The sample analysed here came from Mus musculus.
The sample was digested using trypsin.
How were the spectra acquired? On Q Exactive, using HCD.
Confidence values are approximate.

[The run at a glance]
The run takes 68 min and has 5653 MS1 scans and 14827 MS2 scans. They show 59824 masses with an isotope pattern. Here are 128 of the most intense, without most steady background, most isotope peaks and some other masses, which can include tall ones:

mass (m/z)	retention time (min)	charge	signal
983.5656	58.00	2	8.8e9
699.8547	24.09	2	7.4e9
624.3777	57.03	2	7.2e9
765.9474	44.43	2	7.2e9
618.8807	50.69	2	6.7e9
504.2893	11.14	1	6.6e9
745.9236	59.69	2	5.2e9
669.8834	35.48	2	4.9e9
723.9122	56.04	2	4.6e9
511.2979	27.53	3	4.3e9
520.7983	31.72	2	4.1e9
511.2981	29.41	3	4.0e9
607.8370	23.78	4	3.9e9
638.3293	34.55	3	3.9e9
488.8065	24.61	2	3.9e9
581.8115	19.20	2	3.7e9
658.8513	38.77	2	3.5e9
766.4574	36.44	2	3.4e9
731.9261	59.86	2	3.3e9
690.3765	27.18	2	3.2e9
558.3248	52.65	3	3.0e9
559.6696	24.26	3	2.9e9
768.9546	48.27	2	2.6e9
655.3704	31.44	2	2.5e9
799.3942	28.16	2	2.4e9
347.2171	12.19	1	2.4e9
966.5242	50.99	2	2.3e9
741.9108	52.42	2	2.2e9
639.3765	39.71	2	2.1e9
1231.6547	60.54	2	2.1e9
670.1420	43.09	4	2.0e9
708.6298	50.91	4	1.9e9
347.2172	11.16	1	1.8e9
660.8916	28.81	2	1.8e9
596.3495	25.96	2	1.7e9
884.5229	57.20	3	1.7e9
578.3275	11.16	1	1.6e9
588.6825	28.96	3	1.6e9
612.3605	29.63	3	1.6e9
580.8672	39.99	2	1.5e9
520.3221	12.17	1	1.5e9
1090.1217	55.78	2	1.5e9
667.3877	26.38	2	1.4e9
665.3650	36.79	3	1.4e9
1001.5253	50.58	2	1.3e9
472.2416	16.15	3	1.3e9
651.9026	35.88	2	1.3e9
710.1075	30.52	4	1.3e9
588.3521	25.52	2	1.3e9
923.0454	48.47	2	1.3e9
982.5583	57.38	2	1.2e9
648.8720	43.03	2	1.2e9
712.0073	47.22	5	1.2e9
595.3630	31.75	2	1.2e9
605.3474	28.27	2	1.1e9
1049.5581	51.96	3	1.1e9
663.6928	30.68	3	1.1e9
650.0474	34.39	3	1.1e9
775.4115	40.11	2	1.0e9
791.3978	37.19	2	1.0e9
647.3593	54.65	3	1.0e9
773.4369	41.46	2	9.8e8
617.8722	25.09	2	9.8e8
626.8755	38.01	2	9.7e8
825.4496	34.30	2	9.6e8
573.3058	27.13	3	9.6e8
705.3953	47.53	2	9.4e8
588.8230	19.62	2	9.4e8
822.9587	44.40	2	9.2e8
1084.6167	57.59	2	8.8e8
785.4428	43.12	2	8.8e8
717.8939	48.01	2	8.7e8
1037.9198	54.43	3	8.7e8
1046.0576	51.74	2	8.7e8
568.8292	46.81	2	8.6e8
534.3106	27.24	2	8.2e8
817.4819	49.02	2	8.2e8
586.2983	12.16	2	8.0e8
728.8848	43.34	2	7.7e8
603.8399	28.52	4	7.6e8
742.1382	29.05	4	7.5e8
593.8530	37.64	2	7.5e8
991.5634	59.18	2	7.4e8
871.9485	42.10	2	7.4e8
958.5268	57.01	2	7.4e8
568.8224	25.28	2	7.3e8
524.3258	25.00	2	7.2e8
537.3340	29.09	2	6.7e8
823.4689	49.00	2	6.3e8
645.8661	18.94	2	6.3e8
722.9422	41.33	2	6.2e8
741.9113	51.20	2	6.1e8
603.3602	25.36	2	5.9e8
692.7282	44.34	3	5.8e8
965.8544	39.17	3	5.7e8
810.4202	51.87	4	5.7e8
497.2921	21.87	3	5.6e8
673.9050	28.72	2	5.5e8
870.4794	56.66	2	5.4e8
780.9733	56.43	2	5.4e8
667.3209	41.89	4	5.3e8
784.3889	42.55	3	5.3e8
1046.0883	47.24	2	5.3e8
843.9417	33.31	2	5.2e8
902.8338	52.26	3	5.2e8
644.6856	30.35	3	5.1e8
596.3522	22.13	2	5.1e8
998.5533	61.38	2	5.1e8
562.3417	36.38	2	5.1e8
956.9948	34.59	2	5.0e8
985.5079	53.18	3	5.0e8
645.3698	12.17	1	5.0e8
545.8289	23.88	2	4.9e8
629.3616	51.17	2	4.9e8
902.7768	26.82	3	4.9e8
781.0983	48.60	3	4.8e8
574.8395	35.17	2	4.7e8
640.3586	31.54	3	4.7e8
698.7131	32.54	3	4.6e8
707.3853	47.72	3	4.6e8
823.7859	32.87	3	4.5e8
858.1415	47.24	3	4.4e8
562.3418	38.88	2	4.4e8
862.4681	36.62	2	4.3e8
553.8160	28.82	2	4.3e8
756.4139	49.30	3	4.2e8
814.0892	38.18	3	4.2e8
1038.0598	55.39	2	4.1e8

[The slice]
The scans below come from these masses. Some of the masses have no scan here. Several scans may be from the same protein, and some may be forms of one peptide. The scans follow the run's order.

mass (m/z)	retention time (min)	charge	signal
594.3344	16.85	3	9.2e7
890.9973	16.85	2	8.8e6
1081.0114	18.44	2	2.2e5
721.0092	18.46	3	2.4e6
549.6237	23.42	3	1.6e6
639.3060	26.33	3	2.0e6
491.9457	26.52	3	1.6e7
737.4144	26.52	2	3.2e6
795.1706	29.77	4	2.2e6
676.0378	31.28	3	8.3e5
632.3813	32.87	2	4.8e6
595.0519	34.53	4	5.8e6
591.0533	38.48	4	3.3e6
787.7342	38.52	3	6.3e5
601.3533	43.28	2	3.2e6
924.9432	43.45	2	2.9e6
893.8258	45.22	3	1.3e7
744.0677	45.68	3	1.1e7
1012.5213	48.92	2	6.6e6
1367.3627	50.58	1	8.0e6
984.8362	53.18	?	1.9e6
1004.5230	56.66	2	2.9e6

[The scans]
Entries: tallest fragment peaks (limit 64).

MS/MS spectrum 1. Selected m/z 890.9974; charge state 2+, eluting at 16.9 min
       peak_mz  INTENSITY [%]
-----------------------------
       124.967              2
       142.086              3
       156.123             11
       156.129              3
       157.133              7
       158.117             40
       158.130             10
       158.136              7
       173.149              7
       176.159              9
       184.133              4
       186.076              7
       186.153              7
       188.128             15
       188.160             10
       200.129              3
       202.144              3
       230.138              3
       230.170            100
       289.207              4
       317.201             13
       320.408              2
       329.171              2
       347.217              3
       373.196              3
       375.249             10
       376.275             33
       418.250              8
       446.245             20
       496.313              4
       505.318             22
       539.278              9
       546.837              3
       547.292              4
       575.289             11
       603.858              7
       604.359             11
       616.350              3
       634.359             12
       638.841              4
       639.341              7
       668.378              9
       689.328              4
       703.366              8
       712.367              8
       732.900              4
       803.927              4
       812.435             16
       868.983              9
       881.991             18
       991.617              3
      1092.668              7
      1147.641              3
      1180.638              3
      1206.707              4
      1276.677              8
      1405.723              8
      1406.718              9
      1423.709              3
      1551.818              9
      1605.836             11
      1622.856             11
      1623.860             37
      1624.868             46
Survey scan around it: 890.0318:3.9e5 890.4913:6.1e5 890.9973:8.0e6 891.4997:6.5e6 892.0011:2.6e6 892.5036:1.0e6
Peaks accounted for: 230.170 [cleaved tag], 289.207 [a1], 317.201 [b1], 376.275 [y1], 418.250 [a2], 446.245 [b2], 496.313 [y4++], 505.318 [y2], 546.837 [y5++], 547.292 [a3], 575.289 [b3], 603.858 [y6++], 616.350 [y3-H2O], 634.359 [y3], 638.841 [b7++], 668.378 [y7++], 689.328 [b4], 703.366 [b8++], 732.900 [y8++], 881.991 [precursor-H2O++], 991.617 [y4], 1092.668 [y5], 1147.641 [b6], 1206.707 [y6], 1276.677 [b7], 1405.723 [b8], 1406.718 [b8 iso1]
Best hit: [+229.1629]-SEENTK[+229.1629]EEK[+229.1629]
Est. probability: 0.99
Not ruled out: none found
From: Hsc70-interacting protein (St13, Q99L47)

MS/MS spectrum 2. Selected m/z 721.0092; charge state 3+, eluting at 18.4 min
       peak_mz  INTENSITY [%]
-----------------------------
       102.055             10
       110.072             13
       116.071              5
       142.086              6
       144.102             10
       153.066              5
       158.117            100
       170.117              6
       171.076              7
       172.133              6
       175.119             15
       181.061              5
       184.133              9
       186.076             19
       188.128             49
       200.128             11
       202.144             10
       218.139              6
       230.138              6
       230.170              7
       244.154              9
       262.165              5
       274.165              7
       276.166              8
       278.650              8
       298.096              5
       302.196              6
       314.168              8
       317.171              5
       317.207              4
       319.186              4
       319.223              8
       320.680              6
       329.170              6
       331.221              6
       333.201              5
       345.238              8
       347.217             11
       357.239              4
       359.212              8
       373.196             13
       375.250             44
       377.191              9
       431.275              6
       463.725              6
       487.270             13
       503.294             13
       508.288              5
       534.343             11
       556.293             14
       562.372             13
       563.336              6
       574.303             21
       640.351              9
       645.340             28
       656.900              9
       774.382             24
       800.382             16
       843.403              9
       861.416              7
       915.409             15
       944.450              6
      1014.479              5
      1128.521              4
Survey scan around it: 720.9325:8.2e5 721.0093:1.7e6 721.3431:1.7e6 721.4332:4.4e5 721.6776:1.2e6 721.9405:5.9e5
Peaks accounted for: 102.055 [imm E], 110.072 [imm H], 175.119 [y1], 230.170 [cleaved tag], 276.166 [y2], 320.680 [y5++], 331.221 [a1], 359.212 [b1], 487.270 [b2], 503.294 [y4], 556.293 [b3-H2O], 574.303 [b3], 640.351 [y5], 645.340 [b4], 774.382 [b5], 800.382 [y6], 843.403 [b6-H2O], 861.416 [b6], 915.409 [y7], 944.450 [b7-H2O], 1014.479 [y8], 1128.521 [y9]
Best hit: [+229.1629]-EQSAESTANVDC[+57.0215]HQVTR
Est. probability: 0.99
Not ruled out: none found
From: Alpha-protein kinase 2 (Alpk2, Q91ZB0)

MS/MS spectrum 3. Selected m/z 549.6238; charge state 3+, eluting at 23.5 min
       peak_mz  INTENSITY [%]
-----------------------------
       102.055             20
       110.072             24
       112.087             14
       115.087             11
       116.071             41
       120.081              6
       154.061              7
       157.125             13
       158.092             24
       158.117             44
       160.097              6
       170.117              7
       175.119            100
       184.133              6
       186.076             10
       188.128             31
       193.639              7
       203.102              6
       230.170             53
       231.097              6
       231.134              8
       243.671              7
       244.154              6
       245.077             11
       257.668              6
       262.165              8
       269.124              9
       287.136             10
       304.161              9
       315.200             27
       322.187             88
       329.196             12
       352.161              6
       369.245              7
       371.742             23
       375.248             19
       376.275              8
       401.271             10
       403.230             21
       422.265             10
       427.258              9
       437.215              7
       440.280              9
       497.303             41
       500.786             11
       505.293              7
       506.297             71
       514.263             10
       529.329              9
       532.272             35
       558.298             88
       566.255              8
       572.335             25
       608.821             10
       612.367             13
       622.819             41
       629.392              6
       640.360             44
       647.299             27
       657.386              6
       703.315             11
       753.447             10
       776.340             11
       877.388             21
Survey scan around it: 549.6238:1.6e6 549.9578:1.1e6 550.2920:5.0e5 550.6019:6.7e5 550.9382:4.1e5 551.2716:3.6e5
Peaks accounted for: 102.055 [imm E], 112.087 [imm R-NH3], 158.092 [y1-NH3], 175.119 [y1], 193.639 [b1++], 203.102 [internal TE-CO], 230.170 [cleaved tag], 231.097 [internal TE], 245.077 [internal ED], 257.668 [b3++], 287.136 [y2-NH3], 304.161 [y2], 329.196 [b4++], 403.230 [y3], 427.258 [b6-H2O++], 440.280 [b2-NH3], 497.303 [b3-NH3], 500.786 [b7++], 514.263 [y4-H2O], 532.272 [y4], 558.298 [b8++], 622.819 [b9++], 629.392 [a4], 640.360 [b4-NH3], 647.299 [y5], 657.386 [b4], 753.447 [b5-NH3], 776.340 [y6], 877.388 [y7]
Best hit: [+229.1629]-RAGE[+14.0157]LTEDEVER
Est. probability: 0.90
Not ruled out: none found
From: Small ribosomal subunit protein uS13 (Rps18, P62270)

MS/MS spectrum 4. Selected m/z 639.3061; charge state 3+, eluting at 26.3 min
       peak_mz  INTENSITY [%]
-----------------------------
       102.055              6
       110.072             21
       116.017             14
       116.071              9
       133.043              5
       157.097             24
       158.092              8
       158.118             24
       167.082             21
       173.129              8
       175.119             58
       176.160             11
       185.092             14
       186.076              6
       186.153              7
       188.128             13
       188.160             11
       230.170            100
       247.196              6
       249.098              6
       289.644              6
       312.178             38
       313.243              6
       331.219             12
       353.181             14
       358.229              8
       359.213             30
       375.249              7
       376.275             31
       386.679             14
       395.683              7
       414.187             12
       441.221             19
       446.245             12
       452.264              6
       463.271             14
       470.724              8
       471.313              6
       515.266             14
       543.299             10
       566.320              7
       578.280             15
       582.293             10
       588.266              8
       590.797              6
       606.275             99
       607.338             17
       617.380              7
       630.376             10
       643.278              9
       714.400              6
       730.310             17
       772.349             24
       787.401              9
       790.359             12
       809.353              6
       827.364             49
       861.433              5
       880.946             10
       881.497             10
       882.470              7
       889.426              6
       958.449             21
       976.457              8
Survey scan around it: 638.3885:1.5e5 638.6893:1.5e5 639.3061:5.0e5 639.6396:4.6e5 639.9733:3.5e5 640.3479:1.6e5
Peaks accounted for: 102.055 [imm E], 110.072 [imm H], 133.043 [imm C(cam)], 157.097 [internal PS-CO], 158.092 [y1-NH3], 167.082 [internal PS-H2O], 175.119 [y1], 185.092 [internal PS], 230.170 [cleaved tag], 312.178 [y2], 331.219 [a1], 359.213 [b1], 414.187 [y7++], 441.221 [y3], 446.245 [b2], 470.724 [y8++], 578.280 [a3], 588.266 [b3-H2O], 606.275 [b3], 643.278 [y5], 730.310 [y6], 772.349 [b5-H2O], 790.359 [b5], 809.353 [y7-H2O], 827.364 [y7], 861.433 [a6], 889.426 [b6], 958.449 [b7-H2O], 976.457 [b7]
Best hit: [+229.1629]-ESC[+57.0215]PSVSIPSSDEHR
Est. probability: 0.99
Not ruled out: none found
From: Serine/threonine-protein kinase Sgk3 (Sgk3, Q9ERE3)

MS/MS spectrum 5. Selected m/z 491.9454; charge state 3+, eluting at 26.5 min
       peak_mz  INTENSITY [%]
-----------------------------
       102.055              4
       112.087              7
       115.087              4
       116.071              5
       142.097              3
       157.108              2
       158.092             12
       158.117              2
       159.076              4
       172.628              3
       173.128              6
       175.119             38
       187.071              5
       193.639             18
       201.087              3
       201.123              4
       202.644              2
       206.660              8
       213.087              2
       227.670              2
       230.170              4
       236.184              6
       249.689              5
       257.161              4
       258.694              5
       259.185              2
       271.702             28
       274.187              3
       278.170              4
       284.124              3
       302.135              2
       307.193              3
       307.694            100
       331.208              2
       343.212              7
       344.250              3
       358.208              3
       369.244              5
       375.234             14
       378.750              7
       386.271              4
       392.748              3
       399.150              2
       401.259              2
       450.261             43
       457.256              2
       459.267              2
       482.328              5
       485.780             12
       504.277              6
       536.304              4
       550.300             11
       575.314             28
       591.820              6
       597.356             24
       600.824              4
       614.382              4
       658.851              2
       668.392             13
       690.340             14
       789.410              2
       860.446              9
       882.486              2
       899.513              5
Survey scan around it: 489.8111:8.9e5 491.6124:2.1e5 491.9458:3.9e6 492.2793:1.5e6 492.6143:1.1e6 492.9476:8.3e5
Peaks accounted for: 102.055 [imm E], 112.087 [imm R-NH3], 157.108 [y1-H2O], 158.092 [y1-NH3], 159.076 [internal DA-CO], 173.128 [internal TV-CO], 175.119 [y1], 187.071 [internal DA], 193.639 [b1++], 201.087 [internal AE], 201.123 [internal TV], 230.170 [cleaved tag], 257.161 [y2-NH3], 274.187 [y2], 284.124 [internal AET-H2O], 302.135 [internal AET], 307.694 [b3++], 343.212 [b4++], 358.208 [y3-NH3], 375.234 [y3], 386.271 [b1], 392.748 [b5++], 450.261 [b6++], 482.328 [b2-NH3], 485.780 [b7++], 504.277 [y4], 550.300 [b8++], 575.314 [y5], 591.820 [b9-H2O++], 597.356 [b3-NH3], 600.824 [b9++], 614.382 [b3], 668.392 [b4-NH3], 690.340 [y6], 789.410 [y7], 860.446 [y8], 882.486 [b6-NH3], 899.513 [b6]
Best hit: [+229.1629]-RIDAVDAETVR
Est. probability: 0.99
Not ruled out: none found
From: Mitochondrial-processing peptidase subunit beta (Pmpcb, Q9CXT8)

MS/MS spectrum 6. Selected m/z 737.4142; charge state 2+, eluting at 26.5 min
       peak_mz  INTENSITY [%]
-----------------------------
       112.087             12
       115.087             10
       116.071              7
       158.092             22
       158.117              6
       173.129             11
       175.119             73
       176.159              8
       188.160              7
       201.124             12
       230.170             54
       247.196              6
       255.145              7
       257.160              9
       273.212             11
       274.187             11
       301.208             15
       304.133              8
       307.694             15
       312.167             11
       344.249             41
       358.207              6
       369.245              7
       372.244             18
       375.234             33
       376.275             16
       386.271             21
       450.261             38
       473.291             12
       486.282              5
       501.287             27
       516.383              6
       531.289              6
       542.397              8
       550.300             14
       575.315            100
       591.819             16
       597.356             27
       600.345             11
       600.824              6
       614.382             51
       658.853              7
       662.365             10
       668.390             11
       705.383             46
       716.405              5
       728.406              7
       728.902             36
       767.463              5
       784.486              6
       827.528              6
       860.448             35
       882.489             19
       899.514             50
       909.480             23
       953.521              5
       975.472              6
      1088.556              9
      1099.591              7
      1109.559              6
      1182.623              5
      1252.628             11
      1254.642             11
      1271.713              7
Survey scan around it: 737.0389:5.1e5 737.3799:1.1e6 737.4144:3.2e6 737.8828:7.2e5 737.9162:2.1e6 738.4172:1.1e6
The same neutral mass as scan 5, in a different charge state and at about the same time. Recurring here: that scan's b6++, b8++, b9++, y1, y2, y3, y5 and y8.
Peaks accounted for: 112.087 [imm R-NH3], 158.092 [y1-NH3], 173.129 [internal TV-CO], 175.119 [y1], 201.124 [internal TV], 230.170 [cleaved tag], 257.160 [y2-NH3], 274.187 [y2], 358.207 [y3-NH3], 375.234 [y3], 386.271 [b1], 450.261 [b6++], 550.300 [b8++], 575.315 [y5], 591.819 [b9-H2O++], 597.356 [b3-NH3], 600.824 [b9++], 614.382 [b3], 668.390 [b4-NH3], 728.406 [precursor-H2O++], 728.902 [precursor-NH3++], 767.463 [b5-NH3], 784.486 [b5], 860.448 [y8], 882.489 [b6-NH3], 899.514 [b6], 953.521 [b7-NH3], 975.472 [y9], 1088.556 [y10], 1099.591 [b8], 1182.623 [b9-H2O]
Best hit: [+229.1629]-RIDAVDAETVR
Est. probability: 0.99
Not ruled out: none found
From: Mitochondrial-processing peptidase subunit beta (Pmpcb, Q9CXT8)

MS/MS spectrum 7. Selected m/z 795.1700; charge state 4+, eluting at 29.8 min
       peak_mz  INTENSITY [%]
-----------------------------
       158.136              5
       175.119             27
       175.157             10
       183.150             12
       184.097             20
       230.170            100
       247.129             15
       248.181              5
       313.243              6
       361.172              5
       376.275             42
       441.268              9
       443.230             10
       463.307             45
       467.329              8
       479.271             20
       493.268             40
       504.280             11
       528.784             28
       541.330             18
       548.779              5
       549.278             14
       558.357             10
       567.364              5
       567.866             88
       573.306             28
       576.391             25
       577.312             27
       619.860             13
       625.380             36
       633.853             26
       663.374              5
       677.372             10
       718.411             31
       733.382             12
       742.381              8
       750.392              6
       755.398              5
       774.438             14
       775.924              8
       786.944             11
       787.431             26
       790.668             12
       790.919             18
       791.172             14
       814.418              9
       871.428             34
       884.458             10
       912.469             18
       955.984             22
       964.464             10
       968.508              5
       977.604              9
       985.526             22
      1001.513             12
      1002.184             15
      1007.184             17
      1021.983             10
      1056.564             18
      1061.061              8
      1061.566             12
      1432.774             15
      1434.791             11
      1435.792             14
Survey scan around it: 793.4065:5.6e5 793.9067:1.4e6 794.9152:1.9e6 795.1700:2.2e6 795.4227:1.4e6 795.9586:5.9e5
Peaks accounted for: 230.170 [cleaved tag], 376.275 [y1], 463.307 [y2], 467.329 [y4++], 479.271 [y9+++], 493.268 [b7++], 528.784 [b8++], 541.330 [b3-NH3], 558.357 [b3], 567.866 [y6++], 576.391 [y3], 577.312 [b9++], 625.380 [y7++], 633.853 [b10++], 677.372 [b11++], 718.411 [y9++], 775.924 [y10++], 790.668 [precursor-NH3++++], 790.919 [precursor-NH3++++ iso1], 791.172 [precursor-NH3++++ iso2], 871.428 [b15++], 912.469 [y13++], 955.984 [y14++], 964.464 [b17++], 968.508 [b7-NH3], 985.526 [b7], 1021.983 [b18++], 1056.564 [b8], 1061.061 [y16++], 1061.566 [y16++ iso1]
Best hit: [+229.1629]-TARPNSEAPLSGSEDADDSNK[+229.1629]LSK[+229.1629] picked at isotope +1
Est. probability: 0.99
Not ruled out: none found
From: Eukaryotic translation initiation factor 5B (Eif5b, Q05D44)

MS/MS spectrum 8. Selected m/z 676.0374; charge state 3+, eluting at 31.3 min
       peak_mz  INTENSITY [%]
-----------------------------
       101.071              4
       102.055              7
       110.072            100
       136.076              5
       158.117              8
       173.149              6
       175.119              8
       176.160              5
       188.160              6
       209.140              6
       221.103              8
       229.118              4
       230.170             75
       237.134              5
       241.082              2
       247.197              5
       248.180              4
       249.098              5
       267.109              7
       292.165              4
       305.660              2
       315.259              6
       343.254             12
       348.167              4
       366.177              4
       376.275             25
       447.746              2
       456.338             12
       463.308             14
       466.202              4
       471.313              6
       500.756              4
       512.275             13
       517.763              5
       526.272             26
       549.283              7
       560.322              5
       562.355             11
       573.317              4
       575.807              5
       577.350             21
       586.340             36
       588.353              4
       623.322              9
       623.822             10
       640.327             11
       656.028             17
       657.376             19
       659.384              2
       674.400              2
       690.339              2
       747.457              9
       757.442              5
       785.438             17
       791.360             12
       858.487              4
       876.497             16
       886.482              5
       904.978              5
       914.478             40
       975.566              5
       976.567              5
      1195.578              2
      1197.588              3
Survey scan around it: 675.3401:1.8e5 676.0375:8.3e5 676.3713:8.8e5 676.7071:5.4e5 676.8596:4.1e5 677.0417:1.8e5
Peaks accounted for: 101.071 [imm Q], 102.055 [imm E], 110.072 [imm H], 230.170 [cleaved tag], 376.275 [y1], 466.202 [internal EAQH], 575.807 [b7++], 586.340 [b3], 640.327 [b8++], 657.376 [b4], 757.442 [a5], 785.438 [b5], 876.497 [y5]
Best hit: [+229.1629]-NLEAQHK[+100.0160]ELEEK[+229.1629]
Est. probability: 0.85
Not ruled out: none found
From: Septin-7 (Septin7, O55131)

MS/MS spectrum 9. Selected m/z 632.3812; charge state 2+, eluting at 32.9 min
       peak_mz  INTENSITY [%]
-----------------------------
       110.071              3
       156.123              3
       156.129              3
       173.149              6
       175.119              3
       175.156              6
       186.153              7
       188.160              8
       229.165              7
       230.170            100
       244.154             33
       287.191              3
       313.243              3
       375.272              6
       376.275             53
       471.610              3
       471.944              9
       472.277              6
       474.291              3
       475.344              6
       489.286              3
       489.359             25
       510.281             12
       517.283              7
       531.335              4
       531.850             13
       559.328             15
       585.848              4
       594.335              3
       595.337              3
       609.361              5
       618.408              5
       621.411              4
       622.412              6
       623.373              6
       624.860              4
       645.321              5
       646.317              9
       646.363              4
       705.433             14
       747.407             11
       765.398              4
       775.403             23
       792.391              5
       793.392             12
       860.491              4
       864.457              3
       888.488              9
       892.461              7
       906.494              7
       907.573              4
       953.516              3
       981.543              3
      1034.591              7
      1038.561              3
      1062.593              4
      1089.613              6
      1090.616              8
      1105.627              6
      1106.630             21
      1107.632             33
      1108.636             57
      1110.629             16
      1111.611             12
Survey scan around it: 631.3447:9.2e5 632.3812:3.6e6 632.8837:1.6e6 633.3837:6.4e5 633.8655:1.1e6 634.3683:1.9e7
Peaks accounted for: 230.170 [cleaved tag], 376.275 [y1], 489.359 [y2], 531.335 [a3], 559.328 [b3], 618.408 [y3], 623.373 [precursor-H2O++], 646.363 [b4], 705.433 [y4], 747.407 [a5], 775.403 [b5], 860.491 [a6], 888.488 [b6]
Best hit: [+229.1629]-LSESELK[+229.1629]
Est. probability: 0.85
Not ruled out: none found
From: Tropomodulin-3 (Tmod3, Q9JHJ0)

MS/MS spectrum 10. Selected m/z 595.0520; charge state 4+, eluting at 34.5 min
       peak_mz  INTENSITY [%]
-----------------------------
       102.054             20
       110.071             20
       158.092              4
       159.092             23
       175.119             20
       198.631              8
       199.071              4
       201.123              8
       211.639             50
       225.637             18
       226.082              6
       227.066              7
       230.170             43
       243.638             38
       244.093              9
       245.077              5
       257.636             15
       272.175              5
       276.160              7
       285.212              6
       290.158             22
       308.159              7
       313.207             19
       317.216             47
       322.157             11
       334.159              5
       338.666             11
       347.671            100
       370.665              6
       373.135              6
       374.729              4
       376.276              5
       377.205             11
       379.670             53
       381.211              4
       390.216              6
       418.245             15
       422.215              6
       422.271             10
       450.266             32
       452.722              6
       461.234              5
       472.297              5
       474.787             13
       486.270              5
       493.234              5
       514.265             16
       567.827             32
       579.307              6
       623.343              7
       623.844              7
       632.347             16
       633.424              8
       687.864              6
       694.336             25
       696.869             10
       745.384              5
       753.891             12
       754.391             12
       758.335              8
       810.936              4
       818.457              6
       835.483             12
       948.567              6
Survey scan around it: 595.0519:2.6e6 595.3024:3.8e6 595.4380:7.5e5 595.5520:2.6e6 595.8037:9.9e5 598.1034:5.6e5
Peaks accounted for: 102.054 [imm E], 110.071 [imm H], 158.092 [y1-NH3], 159.092 [imm W], 175.119 [y1], 201.123 [internal IS], 226.082 [internal NE-H2O], 227.066 [internal ED-H2O], 230.170 [cleaved tag], 244.093 [internal NE], 245.077 [internal ED], 257.636 [b2++], 317.216 [y3++], 322.157 [b3++], 370.665 [b4-H2O++], 373.135 [internal NEE], 374.729 [y4++], 377.205 [b1], 379.670 [b4++], 418.245 [y5++], 450.266 [b2-CH4SO], 474.787 [y6++], 486.270 [a2], 493.234 [b6++], 514.265 [b2], 567.827 [y7++], 579.307 [b3-CH4SO], 623.343 [y8-H2O++], 623.844 [y8-H2O++ iso1], 632.347 [y8++], 633.424 [y3], 687.864 [y9-H2O++], 694.336 [b4-CH4SO], 696.869 [y9++], 745.384 [y10-NH3++], 753.891 [y10++], 754.391 [y10++ iso1], 758.335 [b4], 818.457 [y5-NH3], 835.483 [y5], 948.567 [y6]
Best hit: [+229.1629]-M[+15.9949]HEDINEEWISDK[+229.1629]TR
Est. probability: 0.99
Not ruled out: none found
From: NADH-ubiquinone oxidoreductase 75 kDa subunit, mitochondrial (Ndufs1, Q91VD9)

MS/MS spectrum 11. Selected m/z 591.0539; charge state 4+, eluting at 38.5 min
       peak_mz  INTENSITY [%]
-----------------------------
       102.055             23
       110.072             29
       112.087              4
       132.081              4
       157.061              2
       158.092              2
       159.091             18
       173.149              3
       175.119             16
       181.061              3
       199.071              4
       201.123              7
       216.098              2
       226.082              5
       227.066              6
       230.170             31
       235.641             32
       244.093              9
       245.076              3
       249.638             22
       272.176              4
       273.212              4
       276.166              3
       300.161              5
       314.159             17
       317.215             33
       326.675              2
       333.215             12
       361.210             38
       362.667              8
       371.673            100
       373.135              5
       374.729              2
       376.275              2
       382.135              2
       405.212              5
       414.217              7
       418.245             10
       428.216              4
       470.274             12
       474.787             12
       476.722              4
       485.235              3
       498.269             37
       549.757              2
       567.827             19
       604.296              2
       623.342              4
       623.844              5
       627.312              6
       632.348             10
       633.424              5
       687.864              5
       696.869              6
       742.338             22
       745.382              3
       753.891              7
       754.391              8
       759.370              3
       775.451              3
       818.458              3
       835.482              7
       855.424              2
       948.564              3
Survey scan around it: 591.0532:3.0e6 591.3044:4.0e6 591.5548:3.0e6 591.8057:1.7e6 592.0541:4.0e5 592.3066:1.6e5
Compared with scan 10, this peptide measures about 15.99 Da lighter. The peaks in common include scan 10's y5, y5++, y6, y6++, y7++, y8++, y9++ and y10++. Moved by the same mass, divided by the ion's charge: that scan's b1 to 361.210, b2 to 498.269, b2++ to 249.638, b3++ to 314.159, b4 to 742.338.
Peaks accounted for: 102.055 [imm E], 110.072 [imm H], 112.087 [imm R-NH3], 158.092 [y1-NH3], 159.091 [imm W], 175.119 [y1], 201.123 [internal IS], 216.098 [internal NE-CO], 226.082 [internal NE-H2O], 227.066 [internal ED-H2O], 230.170 [cleaved tag], 244.093 [internal NE], 245.076 [internal ED], 249.638 [b2++], 276.166 [y2], 314.159 [b3++], 317.215 [y3++], 333.215 [a1], 361.210 [b1], 362.667 [b4-H2O++], 371.673 [b4++], 373.135 [internal NEE], 374.729 [y4++], 382.135 [internal HED], 418.245 [y5++], 428.216 [b5++], 470.274 [a2], 474.787 [y6++], 476.722 [b6-NH3++], 485.235 [b6++], 498.269 [b2], 549.757 [b7++], 567.827 [y7++], 623.342 [y8-H2O++], 623.844 [y8-H2O++ iso1], 627.312 [b3], 632.348 [y8++], 633.424 [y3], 687.864 [y9-H2O++], 696.869 [y9++], 742.338 [b4], 745.382 [y10-NH3++], 753.891 [y10++], 754.391 [y10++ iso1], 818.458 [y5-NH3], 835.482 [y5], 855.424 [b5], 948.564 [y6]
Best hit: [+229.1629]-MHEDINEEWISDK[+229.1629]TR
Est. probability: 0.99
Not ruled out: none found
From: NADH-ubiquinone oxidoreductase 75 kDa subunit, mitochondrial (Ndufs1, Q91VD9)

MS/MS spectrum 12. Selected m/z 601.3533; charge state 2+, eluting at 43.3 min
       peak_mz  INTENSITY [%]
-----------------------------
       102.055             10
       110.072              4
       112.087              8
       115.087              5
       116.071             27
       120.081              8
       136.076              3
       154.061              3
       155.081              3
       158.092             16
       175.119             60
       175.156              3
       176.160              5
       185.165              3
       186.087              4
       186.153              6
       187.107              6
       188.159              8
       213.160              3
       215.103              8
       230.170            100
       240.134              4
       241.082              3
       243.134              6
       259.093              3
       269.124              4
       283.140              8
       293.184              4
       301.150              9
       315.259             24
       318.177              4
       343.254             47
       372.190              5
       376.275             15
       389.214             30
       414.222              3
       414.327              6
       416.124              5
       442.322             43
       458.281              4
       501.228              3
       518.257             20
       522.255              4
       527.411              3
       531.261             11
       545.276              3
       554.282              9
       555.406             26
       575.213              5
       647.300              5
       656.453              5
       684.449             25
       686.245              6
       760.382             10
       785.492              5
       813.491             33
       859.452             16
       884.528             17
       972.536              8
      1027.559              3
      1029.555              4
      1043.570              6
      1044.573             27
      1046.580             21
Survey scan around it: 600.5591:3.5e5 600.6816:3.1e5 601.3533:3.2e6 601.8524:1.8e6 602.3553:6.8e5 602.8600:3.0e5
Peaks accounted for: 102.055 [imm E], 112.087 [imm R-NH3], 158.092 [y1-NH3], 175.119 [y1], 185.165 [internal VI-CO], 187.107 [internal AE[+14.0157]-CO], 213.160 [internal VI], 215.103 [internal AE[+14.0157]], 230.170 [cleaved tag], 241.082 [internal EE-H2O], 243.134 [internal IE], 259.093 [internal EE], 301.150 [y2-NH3], 315.259 [a1], 318.177 [y2], 343.254 [b1], 372.190 [y3-NH3], 389.214 [y3], 414.327 [a2], 442.322 [b2], 501.228 [y4-NH3], 518.257 [y4], 527.411 [a3], 555.406 [b3], 647.300 [y5], 656.453 [a4], 684.449 [b4], 760.382 [y6], 785.492 [a5], 813.491 [b5], 859.452 [y7], 884.528 [b6]
Best hit: [+229.1629]-LVIEEAE[+14.0157]R
Est. probability: 0.90
Not ruled out: none found
From: T-complex protein 1 subunit delta (Cct4, P80315)

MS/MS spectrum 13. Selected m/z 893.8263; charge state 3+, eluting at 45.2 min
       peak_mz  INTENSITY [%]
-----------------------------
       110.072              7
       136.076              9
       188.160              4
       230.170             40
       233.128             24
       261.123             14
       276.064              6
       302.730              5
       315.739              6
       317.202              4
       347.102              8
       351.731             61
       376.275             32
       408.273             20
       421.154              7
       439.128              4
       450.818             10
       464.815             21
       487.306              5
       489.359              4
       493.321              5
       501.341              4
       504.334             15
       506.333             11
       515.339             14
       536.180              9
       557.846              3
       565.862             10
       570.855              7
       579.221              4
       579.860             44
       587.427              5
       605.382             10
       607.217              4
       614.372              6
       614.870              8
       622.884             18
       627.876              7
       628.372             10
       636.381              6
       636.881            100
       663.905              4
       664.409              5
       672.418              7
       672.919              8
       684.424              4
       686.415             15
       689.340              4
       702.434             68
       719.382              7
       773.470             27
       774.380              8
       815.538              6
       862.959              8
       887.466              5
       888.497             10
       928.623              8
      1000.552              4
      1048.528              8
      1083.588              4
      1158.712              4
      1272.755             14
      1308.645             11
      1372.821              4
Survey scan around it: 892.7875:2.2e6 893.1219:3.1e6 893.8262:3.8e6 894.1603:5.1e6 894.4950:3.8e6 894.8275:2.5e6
Peaks accounted for: 136.076 [imm Y], 230.170 [cleaved tag], 233.128 [internal PY-CO], 261.123 [internal PY], 276.064 [internal C[+57.0215]D], 347.102 [internal C[+57.0215]DA], 351.731 [b2++], 376.275 [y1], 408.273 [b3++], 421.154 [internal PYC[+57.0215]], 439.128 [internal YC[+57.0215]D], 464.815 [b4++], 487.306 [y2-NH3], 504.334 [y2], 506.333 [b5-H2O++], 515.339 [b5++], 536.180 [internal PYC[+57.0215]D], 570.855 [b6-H2O++], 579.860 [b6++], 587.427 [b1], 605.382 [y3], 607.217 [internal PYC[+57.0215]DA], 627.876 [b7-H2O++], 628.372 [b7-NH3++], 636.881 [b7++], 684.424 [y4-H2O], 686.415 [b8++], 702.434 [y4], 773.470 [y5], 815.538 [b3], 888.497 [y6], 928.623 [b4], 1048.528 [y7], 1158.712 [b6], 1272.755 [b7], 1308.645 [y9]
Best hit: [+229.1629]-K[+229.1629]DLLTENVPYC[+57.0215]DAPTQK[+229.1629]
Est. probability: 0.99
Not ruled out: none found
From: Complex III assembly factor LYRM7 (Lyrm7, Q9DA03)

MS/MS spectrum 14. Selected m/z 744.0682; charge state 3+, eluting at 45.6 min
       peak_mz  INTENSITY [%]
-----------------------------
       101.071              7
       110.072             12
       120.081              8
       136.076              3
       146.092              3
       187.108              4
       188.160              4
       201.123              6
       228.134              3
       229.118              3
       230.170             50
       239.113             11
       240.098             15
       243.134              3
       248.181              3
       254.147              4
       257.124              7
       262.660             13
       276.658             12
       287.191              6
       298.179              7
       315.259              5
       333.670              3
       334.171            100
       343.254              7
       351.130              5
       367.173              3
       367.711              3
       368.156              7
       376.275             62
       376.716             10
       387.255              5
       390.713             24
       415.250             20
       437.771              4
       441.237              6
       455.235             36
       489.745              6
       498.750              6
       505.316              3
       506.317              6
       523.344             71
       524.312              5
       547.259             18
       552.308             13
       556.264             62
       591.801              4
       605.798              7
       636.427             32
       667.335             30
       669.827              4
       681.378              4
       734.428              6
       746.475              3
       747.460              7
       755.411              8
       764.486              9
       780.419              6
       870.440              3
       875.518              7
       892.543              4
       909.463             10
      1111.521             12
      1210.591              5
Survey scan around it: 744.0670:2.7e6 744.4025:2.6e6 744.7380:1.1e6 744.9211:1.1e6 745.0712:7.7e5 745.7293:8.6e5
Peaks accounted for: 101.071 [imm Q], 110.072 [imm H], 120.081 [imm F], 201.123 [internal DL-CO], 228.134 [internal VQ], 229.118 [internal DL], 230.170 [cleaved tag], 243.134 [internal LE], 257.124 [internal QQ], 276.658 [b3++], 287.191 [b1], 334.171 [b4++], 376.275 [y1], 387.255 [a2], 390.713 [b5++], 415.250 [b2], 455.235 [b6++], 489.745 [b7-H2O++], 498.750 [b7++], 506.317 [y2-NH3], 523.344 [y2], 524.312 [a3], 547.259 [b8-H2O++], 552.308 [b3], 556.264 [b8++], 605.798 [b9++], 636.427 [y3], 667.335 [b4], 669.827 [b10++], 746.475 [y4-H2O], 747.460 [y4-NH3], 764.486 [y4], 780.419 [b5], 875.518 [y5-NH3], 892.543 [y5], 909.463 [b6], 1111.521 [b8], 1210.591 [b9]
Best hit: [+229.1629]-GQHDLESDVQQQLFK[+229.1629]
Est. probability: 0.99
Not ruled out: none found
From: Ubiquitin carboxyl-terminal hydrolase 24 (Usp24, B1AY13)

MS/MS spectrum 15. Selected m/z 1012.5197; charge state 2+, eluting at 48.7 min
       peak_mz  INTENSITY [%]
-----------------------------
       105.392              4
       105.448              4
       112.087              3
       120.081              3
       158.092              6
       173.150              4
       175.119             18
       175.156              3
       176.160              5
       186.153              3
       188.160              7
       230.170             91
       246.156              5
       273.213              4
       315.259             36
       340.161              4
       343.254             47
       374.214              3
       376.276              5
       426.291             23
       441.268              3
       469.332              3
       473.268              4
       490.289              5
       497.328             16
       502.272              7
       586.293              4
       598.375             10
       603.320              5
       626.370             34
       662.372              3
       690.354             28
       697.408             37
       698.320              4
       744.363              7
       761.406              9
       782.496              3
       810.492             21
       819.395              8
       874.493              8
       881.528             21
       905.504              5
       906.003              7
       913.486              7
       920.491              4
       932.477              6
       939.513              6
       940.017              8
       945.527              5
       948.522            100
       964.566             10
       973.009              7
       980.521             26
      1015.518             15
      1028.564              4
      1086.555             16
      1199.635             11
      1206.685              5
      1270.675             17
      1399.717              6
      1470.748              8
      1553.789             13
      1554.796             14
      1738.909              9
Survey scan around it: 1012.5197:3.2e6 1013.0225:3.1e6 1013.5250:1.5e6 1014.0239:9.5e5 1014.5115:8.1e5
Peaks accounted for: 112.087 [imm R-NH3], 158.092 [y1-NH3], 175.119 [y1], 230.170 [cleaved tag], 246.156 [y2], 315.259 [a1], 343.254 [b1], 374.214 [y3], 426.291 [b2-CH4SO], 490.289 [b2], 497.328 [b3-CH4SO], 502.272 [y4], 586.293 [y5-NH3], 603.320 [y5], 626.370 [b4-CH4SO], 690.354 [y6], 697.408 [b5-CH4SO], 761.406 [b5], 810.492 [b6-CH4SO], 819.395 [y7], 874.493 [b6], 881.528 [b7-CH4SO], 932.477 [y8], 945.527 [b7], 980.521 [precursor-CH4SO++], 1015.518 [y9-CH4SO], 1028.564 [b8-CH4SO], 1086.555 [y10-CH4SO], 1199.635 [y11-CH4SO], 1270.675 [y12-CH4SO], 1399.717 [y13-CH4SO], 1470.748 [y14-CH4SO]
Best hit: [+229.1629]-LM[+15.9949]AEALAM[+15.9949]IESTQQAR
Est. probability: 0.99
Not ruled out: none found
From: Protein kinase C theta type (Prkcq, Q02111)

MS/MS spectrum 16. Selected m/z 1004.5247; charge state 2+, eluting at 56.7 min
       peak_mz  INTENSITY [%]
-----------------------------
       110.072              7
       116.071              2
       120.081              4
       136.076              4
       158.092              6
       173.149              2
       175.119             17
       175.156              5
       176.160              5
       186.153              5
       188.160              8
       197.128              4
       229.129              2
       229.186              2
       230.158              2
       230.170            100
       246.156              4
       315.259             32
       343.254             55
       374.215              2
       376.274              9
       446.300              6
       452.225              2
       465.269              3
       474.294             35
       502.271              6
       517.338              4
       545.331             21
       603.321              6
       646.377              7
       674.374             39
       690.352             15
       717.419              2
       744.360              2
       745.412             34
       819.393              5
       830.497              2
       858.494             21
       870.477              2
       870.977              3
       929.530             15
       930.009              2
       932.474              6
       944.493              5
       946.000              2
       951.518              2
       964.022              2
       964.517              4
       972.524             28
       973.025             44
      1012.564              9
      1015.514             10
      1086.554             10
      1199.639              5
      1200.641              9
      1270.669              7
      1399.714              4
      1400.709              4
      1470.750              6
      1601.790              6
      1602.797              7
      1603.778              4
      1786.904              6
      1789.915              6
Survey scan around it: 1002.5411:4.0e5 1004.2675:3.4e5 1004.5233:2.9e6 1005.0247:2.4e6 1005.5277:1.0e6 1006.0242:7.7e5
Compared with scan 15, this peptide measures about 15.99 Da lighter. Recurring here: that scan's y1, y2, y3, y4, y5, y6, y7 and y8. Shifted by that mass: that scan's b2 to 474.294, b5 to 745.412, b6 to 858.494, b7 to 929.530.
Peaks accounted for: 158.092 [y1-NH3], 175.119 [y1], 229.129 [y2-NH3], 230.170 [cleaved tag], 246.156 [y2], 315.259 [a1], 343.254 [b1], 374.215 [y3], 446.300 [a2], 474.294 [b2], 502.271 [y4], 517.338 [a3], 545.331 [b3], 603.321 [y5], 646.377 [a4], 674.374 [b4], 690.352 [y6], 717.419 [a5], 745.412 [b5], 819.393 [y7], 830.497 [a6], 858.494 [b6], 929.530 [b7], 932.474 [y8], 972.524 [precursor-CH4SO++], 973.025 [precursor-CH4SO++ iso1], 1012.564 [b8-CH4SO], 1015.514 [y9-CH4SO], 1086.554 [y10-CH4SO], 1199.639 [y11-CH4SO], 1270.669 [y12-CH4SO], 1399.714 [y13-CH4SO], 1400.709 [y13-CH4SO iso1], 1470.750 [y14-CH4SO], 1601.790 [y15-CH4SO], 1602.797 [y15-CH4SO iso1]
Best hit: [+229.1629]-LMAEALAM[+15.9949]IESTQQAR
Est. probability: 0.99
Not ruled out: none found
From: Protein kinase C theta type (Prkcq, Q02111)

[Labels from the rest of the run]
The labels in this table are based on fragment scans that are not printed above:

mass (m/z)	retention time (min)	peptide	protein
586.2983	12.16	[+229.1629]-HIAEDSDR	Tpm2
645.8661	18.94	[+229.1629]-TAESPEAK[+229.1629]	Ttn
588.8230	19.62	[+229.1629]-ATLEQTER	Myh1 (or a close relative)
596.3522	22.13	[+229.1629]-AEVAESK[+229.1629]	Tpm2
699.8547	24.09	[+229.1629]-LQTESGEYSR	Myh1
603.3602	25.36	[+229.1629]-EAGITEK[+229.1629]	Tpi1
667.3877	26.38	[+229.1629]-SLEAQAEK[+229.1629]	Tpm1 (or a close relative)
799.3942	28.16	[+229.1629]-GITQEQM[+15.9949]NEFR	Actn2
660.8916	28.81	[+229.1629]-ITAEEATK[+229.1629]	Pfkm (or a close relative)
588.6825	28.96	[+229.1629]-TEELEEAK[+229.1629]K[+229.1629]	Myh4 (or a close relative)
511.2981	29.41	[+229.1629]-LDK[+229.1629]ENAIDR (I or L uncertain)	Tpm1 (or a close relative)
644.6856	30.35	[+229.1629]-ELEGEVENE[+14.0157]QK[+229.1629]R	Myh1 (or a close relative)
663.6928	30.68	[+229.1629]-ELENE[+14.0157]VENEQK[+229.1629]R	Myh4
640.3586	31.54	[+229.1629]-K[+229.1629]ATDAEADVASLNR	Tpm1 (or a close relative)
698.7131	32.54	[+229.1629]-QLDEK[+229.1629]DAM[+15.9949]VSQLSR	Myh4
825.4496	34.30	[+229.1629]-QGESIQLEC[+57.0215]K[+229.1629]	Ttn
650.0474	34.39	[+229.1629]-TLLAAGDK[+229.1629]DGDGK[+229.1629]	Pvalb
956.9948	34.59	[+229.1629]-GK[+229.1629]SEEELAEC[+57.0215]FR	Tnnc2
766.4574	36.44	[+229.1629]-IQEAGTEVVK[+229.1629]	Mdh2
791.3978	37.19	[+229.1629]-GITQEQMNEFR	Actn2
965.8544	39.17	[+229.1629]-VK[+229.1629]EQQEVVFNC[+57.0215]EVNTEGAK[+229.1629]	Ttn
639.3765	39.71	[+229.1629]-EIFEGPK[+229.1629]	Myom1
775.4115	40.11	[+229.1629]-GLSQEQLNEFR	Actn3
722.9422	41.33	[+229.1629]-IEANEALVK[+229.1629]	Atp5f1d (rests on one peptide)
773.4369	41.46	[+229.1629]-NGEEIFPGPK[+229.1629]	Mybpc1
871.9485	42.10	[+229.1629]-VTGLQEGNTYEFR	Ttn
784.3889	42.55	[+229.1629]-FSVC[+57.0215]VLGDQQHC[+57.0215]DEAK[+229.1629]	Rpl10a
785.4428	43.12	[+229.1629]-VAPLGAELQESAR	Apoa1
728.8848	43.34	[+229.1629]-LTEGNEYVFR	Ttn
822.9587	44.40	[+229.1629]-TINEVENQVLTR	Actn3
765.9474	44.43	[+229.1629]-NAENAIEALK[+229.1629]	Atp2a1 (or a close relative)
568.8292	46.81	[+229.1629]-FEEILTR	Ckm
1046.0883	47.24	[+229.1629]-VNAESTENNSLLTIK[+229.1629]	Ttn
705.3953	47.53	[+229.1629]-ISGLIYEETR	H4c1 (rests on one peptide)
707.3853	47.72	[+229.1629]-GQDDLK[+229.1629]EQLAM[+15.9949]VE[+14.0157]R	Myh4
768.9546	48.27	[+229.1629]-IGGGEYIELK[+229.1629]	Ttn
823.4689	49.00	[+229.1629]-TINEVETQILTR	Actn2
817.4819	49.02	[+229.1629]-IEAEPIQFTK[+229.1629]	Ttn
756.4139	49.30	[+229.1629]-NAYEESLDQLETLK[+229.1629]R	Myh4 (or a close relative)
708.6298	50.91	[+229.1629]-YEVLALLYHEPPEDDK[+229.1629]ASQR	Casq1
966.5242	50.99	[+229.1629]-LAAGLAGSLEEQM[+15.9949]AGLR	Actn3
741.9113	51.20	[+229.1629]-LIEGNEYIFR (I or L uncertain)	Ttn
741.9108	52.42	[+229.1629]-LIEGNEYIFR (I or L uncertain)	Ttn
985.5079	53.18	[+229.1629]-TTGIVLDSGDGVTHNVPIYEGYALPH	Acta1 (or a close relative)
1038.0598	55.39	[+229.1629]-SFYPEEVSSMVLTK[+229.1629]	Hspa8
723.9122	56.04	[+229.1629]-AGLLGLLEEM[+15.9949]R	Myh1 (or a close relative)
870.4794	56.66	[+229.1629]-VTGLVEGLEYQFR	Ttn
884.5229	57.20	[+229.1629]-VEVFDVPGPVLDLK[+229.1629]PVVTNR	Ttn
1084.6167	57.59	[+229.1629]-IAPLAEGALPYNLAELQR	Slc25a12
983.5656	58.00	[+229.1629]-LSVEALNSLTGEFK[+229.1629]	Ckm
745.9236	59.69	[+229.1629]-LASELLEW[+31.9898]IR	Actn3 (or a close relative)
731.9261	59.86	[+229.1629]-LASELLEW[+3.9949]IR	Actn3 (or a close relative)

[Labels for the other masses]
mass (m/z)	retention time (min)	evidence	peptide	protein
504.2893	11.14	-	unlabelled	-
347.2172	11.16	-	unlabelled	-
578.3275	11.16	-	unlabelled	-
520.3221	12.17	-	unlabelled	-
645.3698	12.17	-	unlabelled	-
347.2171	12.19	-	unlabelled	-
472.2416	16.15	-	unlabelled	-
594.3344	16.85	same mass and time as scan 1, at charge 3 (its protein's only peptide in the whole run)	[+229.1629]-SEENTK[+229.1629]EEK[+229.1629]	St13 (rests on one peptide)
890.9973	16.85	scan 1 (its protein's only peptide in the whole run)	[+229.1629]-SEENTK[+229.1629]EEK[+229.1629]	St13 (rests on one peptide)
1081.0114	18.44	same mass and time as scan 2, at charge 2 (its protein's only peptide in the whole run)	[+229.1629]-EQSAESTANVDC[+57.0215]HQVTR	Alpk2 (rests on one peptide)
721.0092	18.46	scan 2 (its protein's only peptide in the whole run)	[+229.1629]-EQSAESTANVDC[+57.0215]HQVTR	Alpk2 (rests on one peptide)
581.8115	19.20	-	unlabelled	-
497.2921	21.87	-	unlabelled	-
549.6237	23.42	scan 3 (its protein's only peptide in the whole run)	[+229.1629]-RAGE[+14.0157]LTEDEVER	Rps18 (rests on one peptide)
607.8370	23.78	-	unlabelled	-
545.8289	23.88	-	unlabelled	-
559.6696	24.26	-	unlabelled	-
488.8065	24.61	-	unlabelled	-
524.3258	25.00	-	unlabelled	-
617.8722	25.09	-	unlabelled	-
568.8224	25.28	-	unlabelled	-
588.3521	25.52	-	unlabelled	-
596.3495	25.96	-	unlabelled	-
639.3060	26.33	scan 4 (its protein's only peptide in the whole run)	[+229.1629]-ESC[+57.0215]PSVSIPSSDEHR	Sgk3 (rests on one peptide)
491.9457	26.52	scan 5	[+229.1629]-RIDAVDAETVR	Pmpcb
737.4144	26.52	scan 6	[+229.1629]-RIDAVDAETVR	Pmpcb
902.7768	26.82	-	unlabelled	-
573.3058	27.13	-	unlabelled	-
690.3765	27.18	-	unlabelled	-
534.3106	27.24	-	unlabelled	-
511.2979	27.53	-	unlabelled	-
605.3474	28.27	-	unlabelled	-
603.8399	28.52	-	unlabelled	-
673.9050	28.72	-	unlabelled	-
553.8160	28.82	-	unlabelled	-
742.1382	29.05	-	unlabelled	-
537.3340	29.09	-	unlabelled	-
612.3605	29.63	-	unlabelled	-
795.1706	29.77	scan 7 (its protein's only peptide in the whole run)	[+229.1629]-TARPNSEAPLSGSEDADDSNK[+229.1629]LSK[+229.1629] picked at isotope +1	Eif5b (rests on one peptide)
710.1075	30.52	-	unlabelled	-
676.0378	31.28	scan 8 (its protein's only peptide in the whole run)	[+229.1629]-NLEAQHK[+100.0160]ELEEK[+229.1629]	Septin7 (rests on one peptide)
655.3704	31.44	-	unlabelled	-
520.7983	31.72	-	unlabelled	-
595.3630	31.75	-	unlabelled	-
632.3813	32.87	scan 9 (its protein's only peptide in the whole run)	[+229.1629]-LSESELK[+229.1629]	Tmod3 (rests on one peptide)
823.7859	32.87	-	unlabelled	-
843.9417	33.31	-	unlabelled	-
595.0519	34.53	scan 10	[+229.1629]-M[+15.9949]HEDINEEWISDK[+229.1629]TR	Ndufs1
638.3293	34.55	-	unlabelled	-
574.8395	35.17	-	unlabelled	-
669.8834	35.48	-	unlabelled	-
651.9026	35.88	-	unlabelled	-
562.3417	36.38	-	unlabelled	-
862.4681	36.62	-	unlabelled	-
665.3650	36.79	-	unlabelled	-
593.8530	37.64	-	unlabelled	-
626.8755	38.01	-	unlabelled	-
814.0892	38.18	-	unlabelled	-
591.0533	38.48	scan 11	[+229.1629]-MHEDINEEWISDK[+229.1629]TR	Ndufs1
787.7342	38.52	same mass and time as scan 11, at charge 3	[+229.1629]-MHEDINEEWISDK[+229.1629]TR	Ndufs1
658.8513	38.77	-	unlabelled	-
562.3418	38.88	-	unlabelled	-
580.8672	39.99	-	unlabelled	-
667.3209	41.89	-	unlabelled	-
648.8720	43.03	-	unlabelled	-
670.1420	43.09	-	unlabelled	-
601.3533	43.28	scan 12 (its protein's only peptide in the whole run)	[+229.1629]-LVIEEAE[+14.0157]R	Cct4 (rests on one peptide)
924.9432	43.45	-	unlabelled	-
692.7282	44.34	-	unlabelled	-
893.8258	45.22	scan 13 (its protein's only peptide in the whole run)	[+229.1629]-K[+229.1629]DLLTENVPYC[+57.0215]DAPTQK[+229.1629]	Lyrm7 (rests on one peptide)
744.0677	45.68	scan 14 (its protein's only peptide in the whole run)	[+229.1629]-GQHDLESDVQQQLFK[+229.1629]	Usp24 (rests on one peptide)
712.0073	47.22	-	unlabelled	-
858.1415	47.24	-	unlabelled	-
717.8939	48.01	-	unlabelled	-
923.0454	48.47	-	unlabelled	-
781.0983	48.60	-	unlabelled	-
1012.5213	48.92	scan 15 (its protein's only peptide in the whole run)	[+229.1629]-LM[+15.9949]AEALAM[+15.9949]IESTQQAR	Prkcq (rests on one peptide)
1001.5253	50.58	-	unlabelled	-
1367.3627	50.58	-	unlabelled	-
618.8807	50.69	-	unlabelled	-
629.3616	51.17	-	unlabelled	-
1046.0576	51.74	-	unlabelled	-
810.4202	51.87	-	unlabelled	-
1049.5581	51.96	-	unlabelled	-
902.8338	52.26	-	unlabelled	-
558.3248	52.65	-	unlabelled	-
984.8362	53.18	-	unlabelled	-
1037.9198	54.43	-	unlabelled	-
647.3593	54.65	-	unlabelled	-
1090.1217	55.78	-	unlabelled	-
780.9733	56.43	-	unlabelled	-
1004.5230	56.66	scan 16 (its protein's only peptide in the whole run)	[+229.1629]-LMAEALAM[+15.9949]IESTQQAR	Prkcq (rests on one peptide)
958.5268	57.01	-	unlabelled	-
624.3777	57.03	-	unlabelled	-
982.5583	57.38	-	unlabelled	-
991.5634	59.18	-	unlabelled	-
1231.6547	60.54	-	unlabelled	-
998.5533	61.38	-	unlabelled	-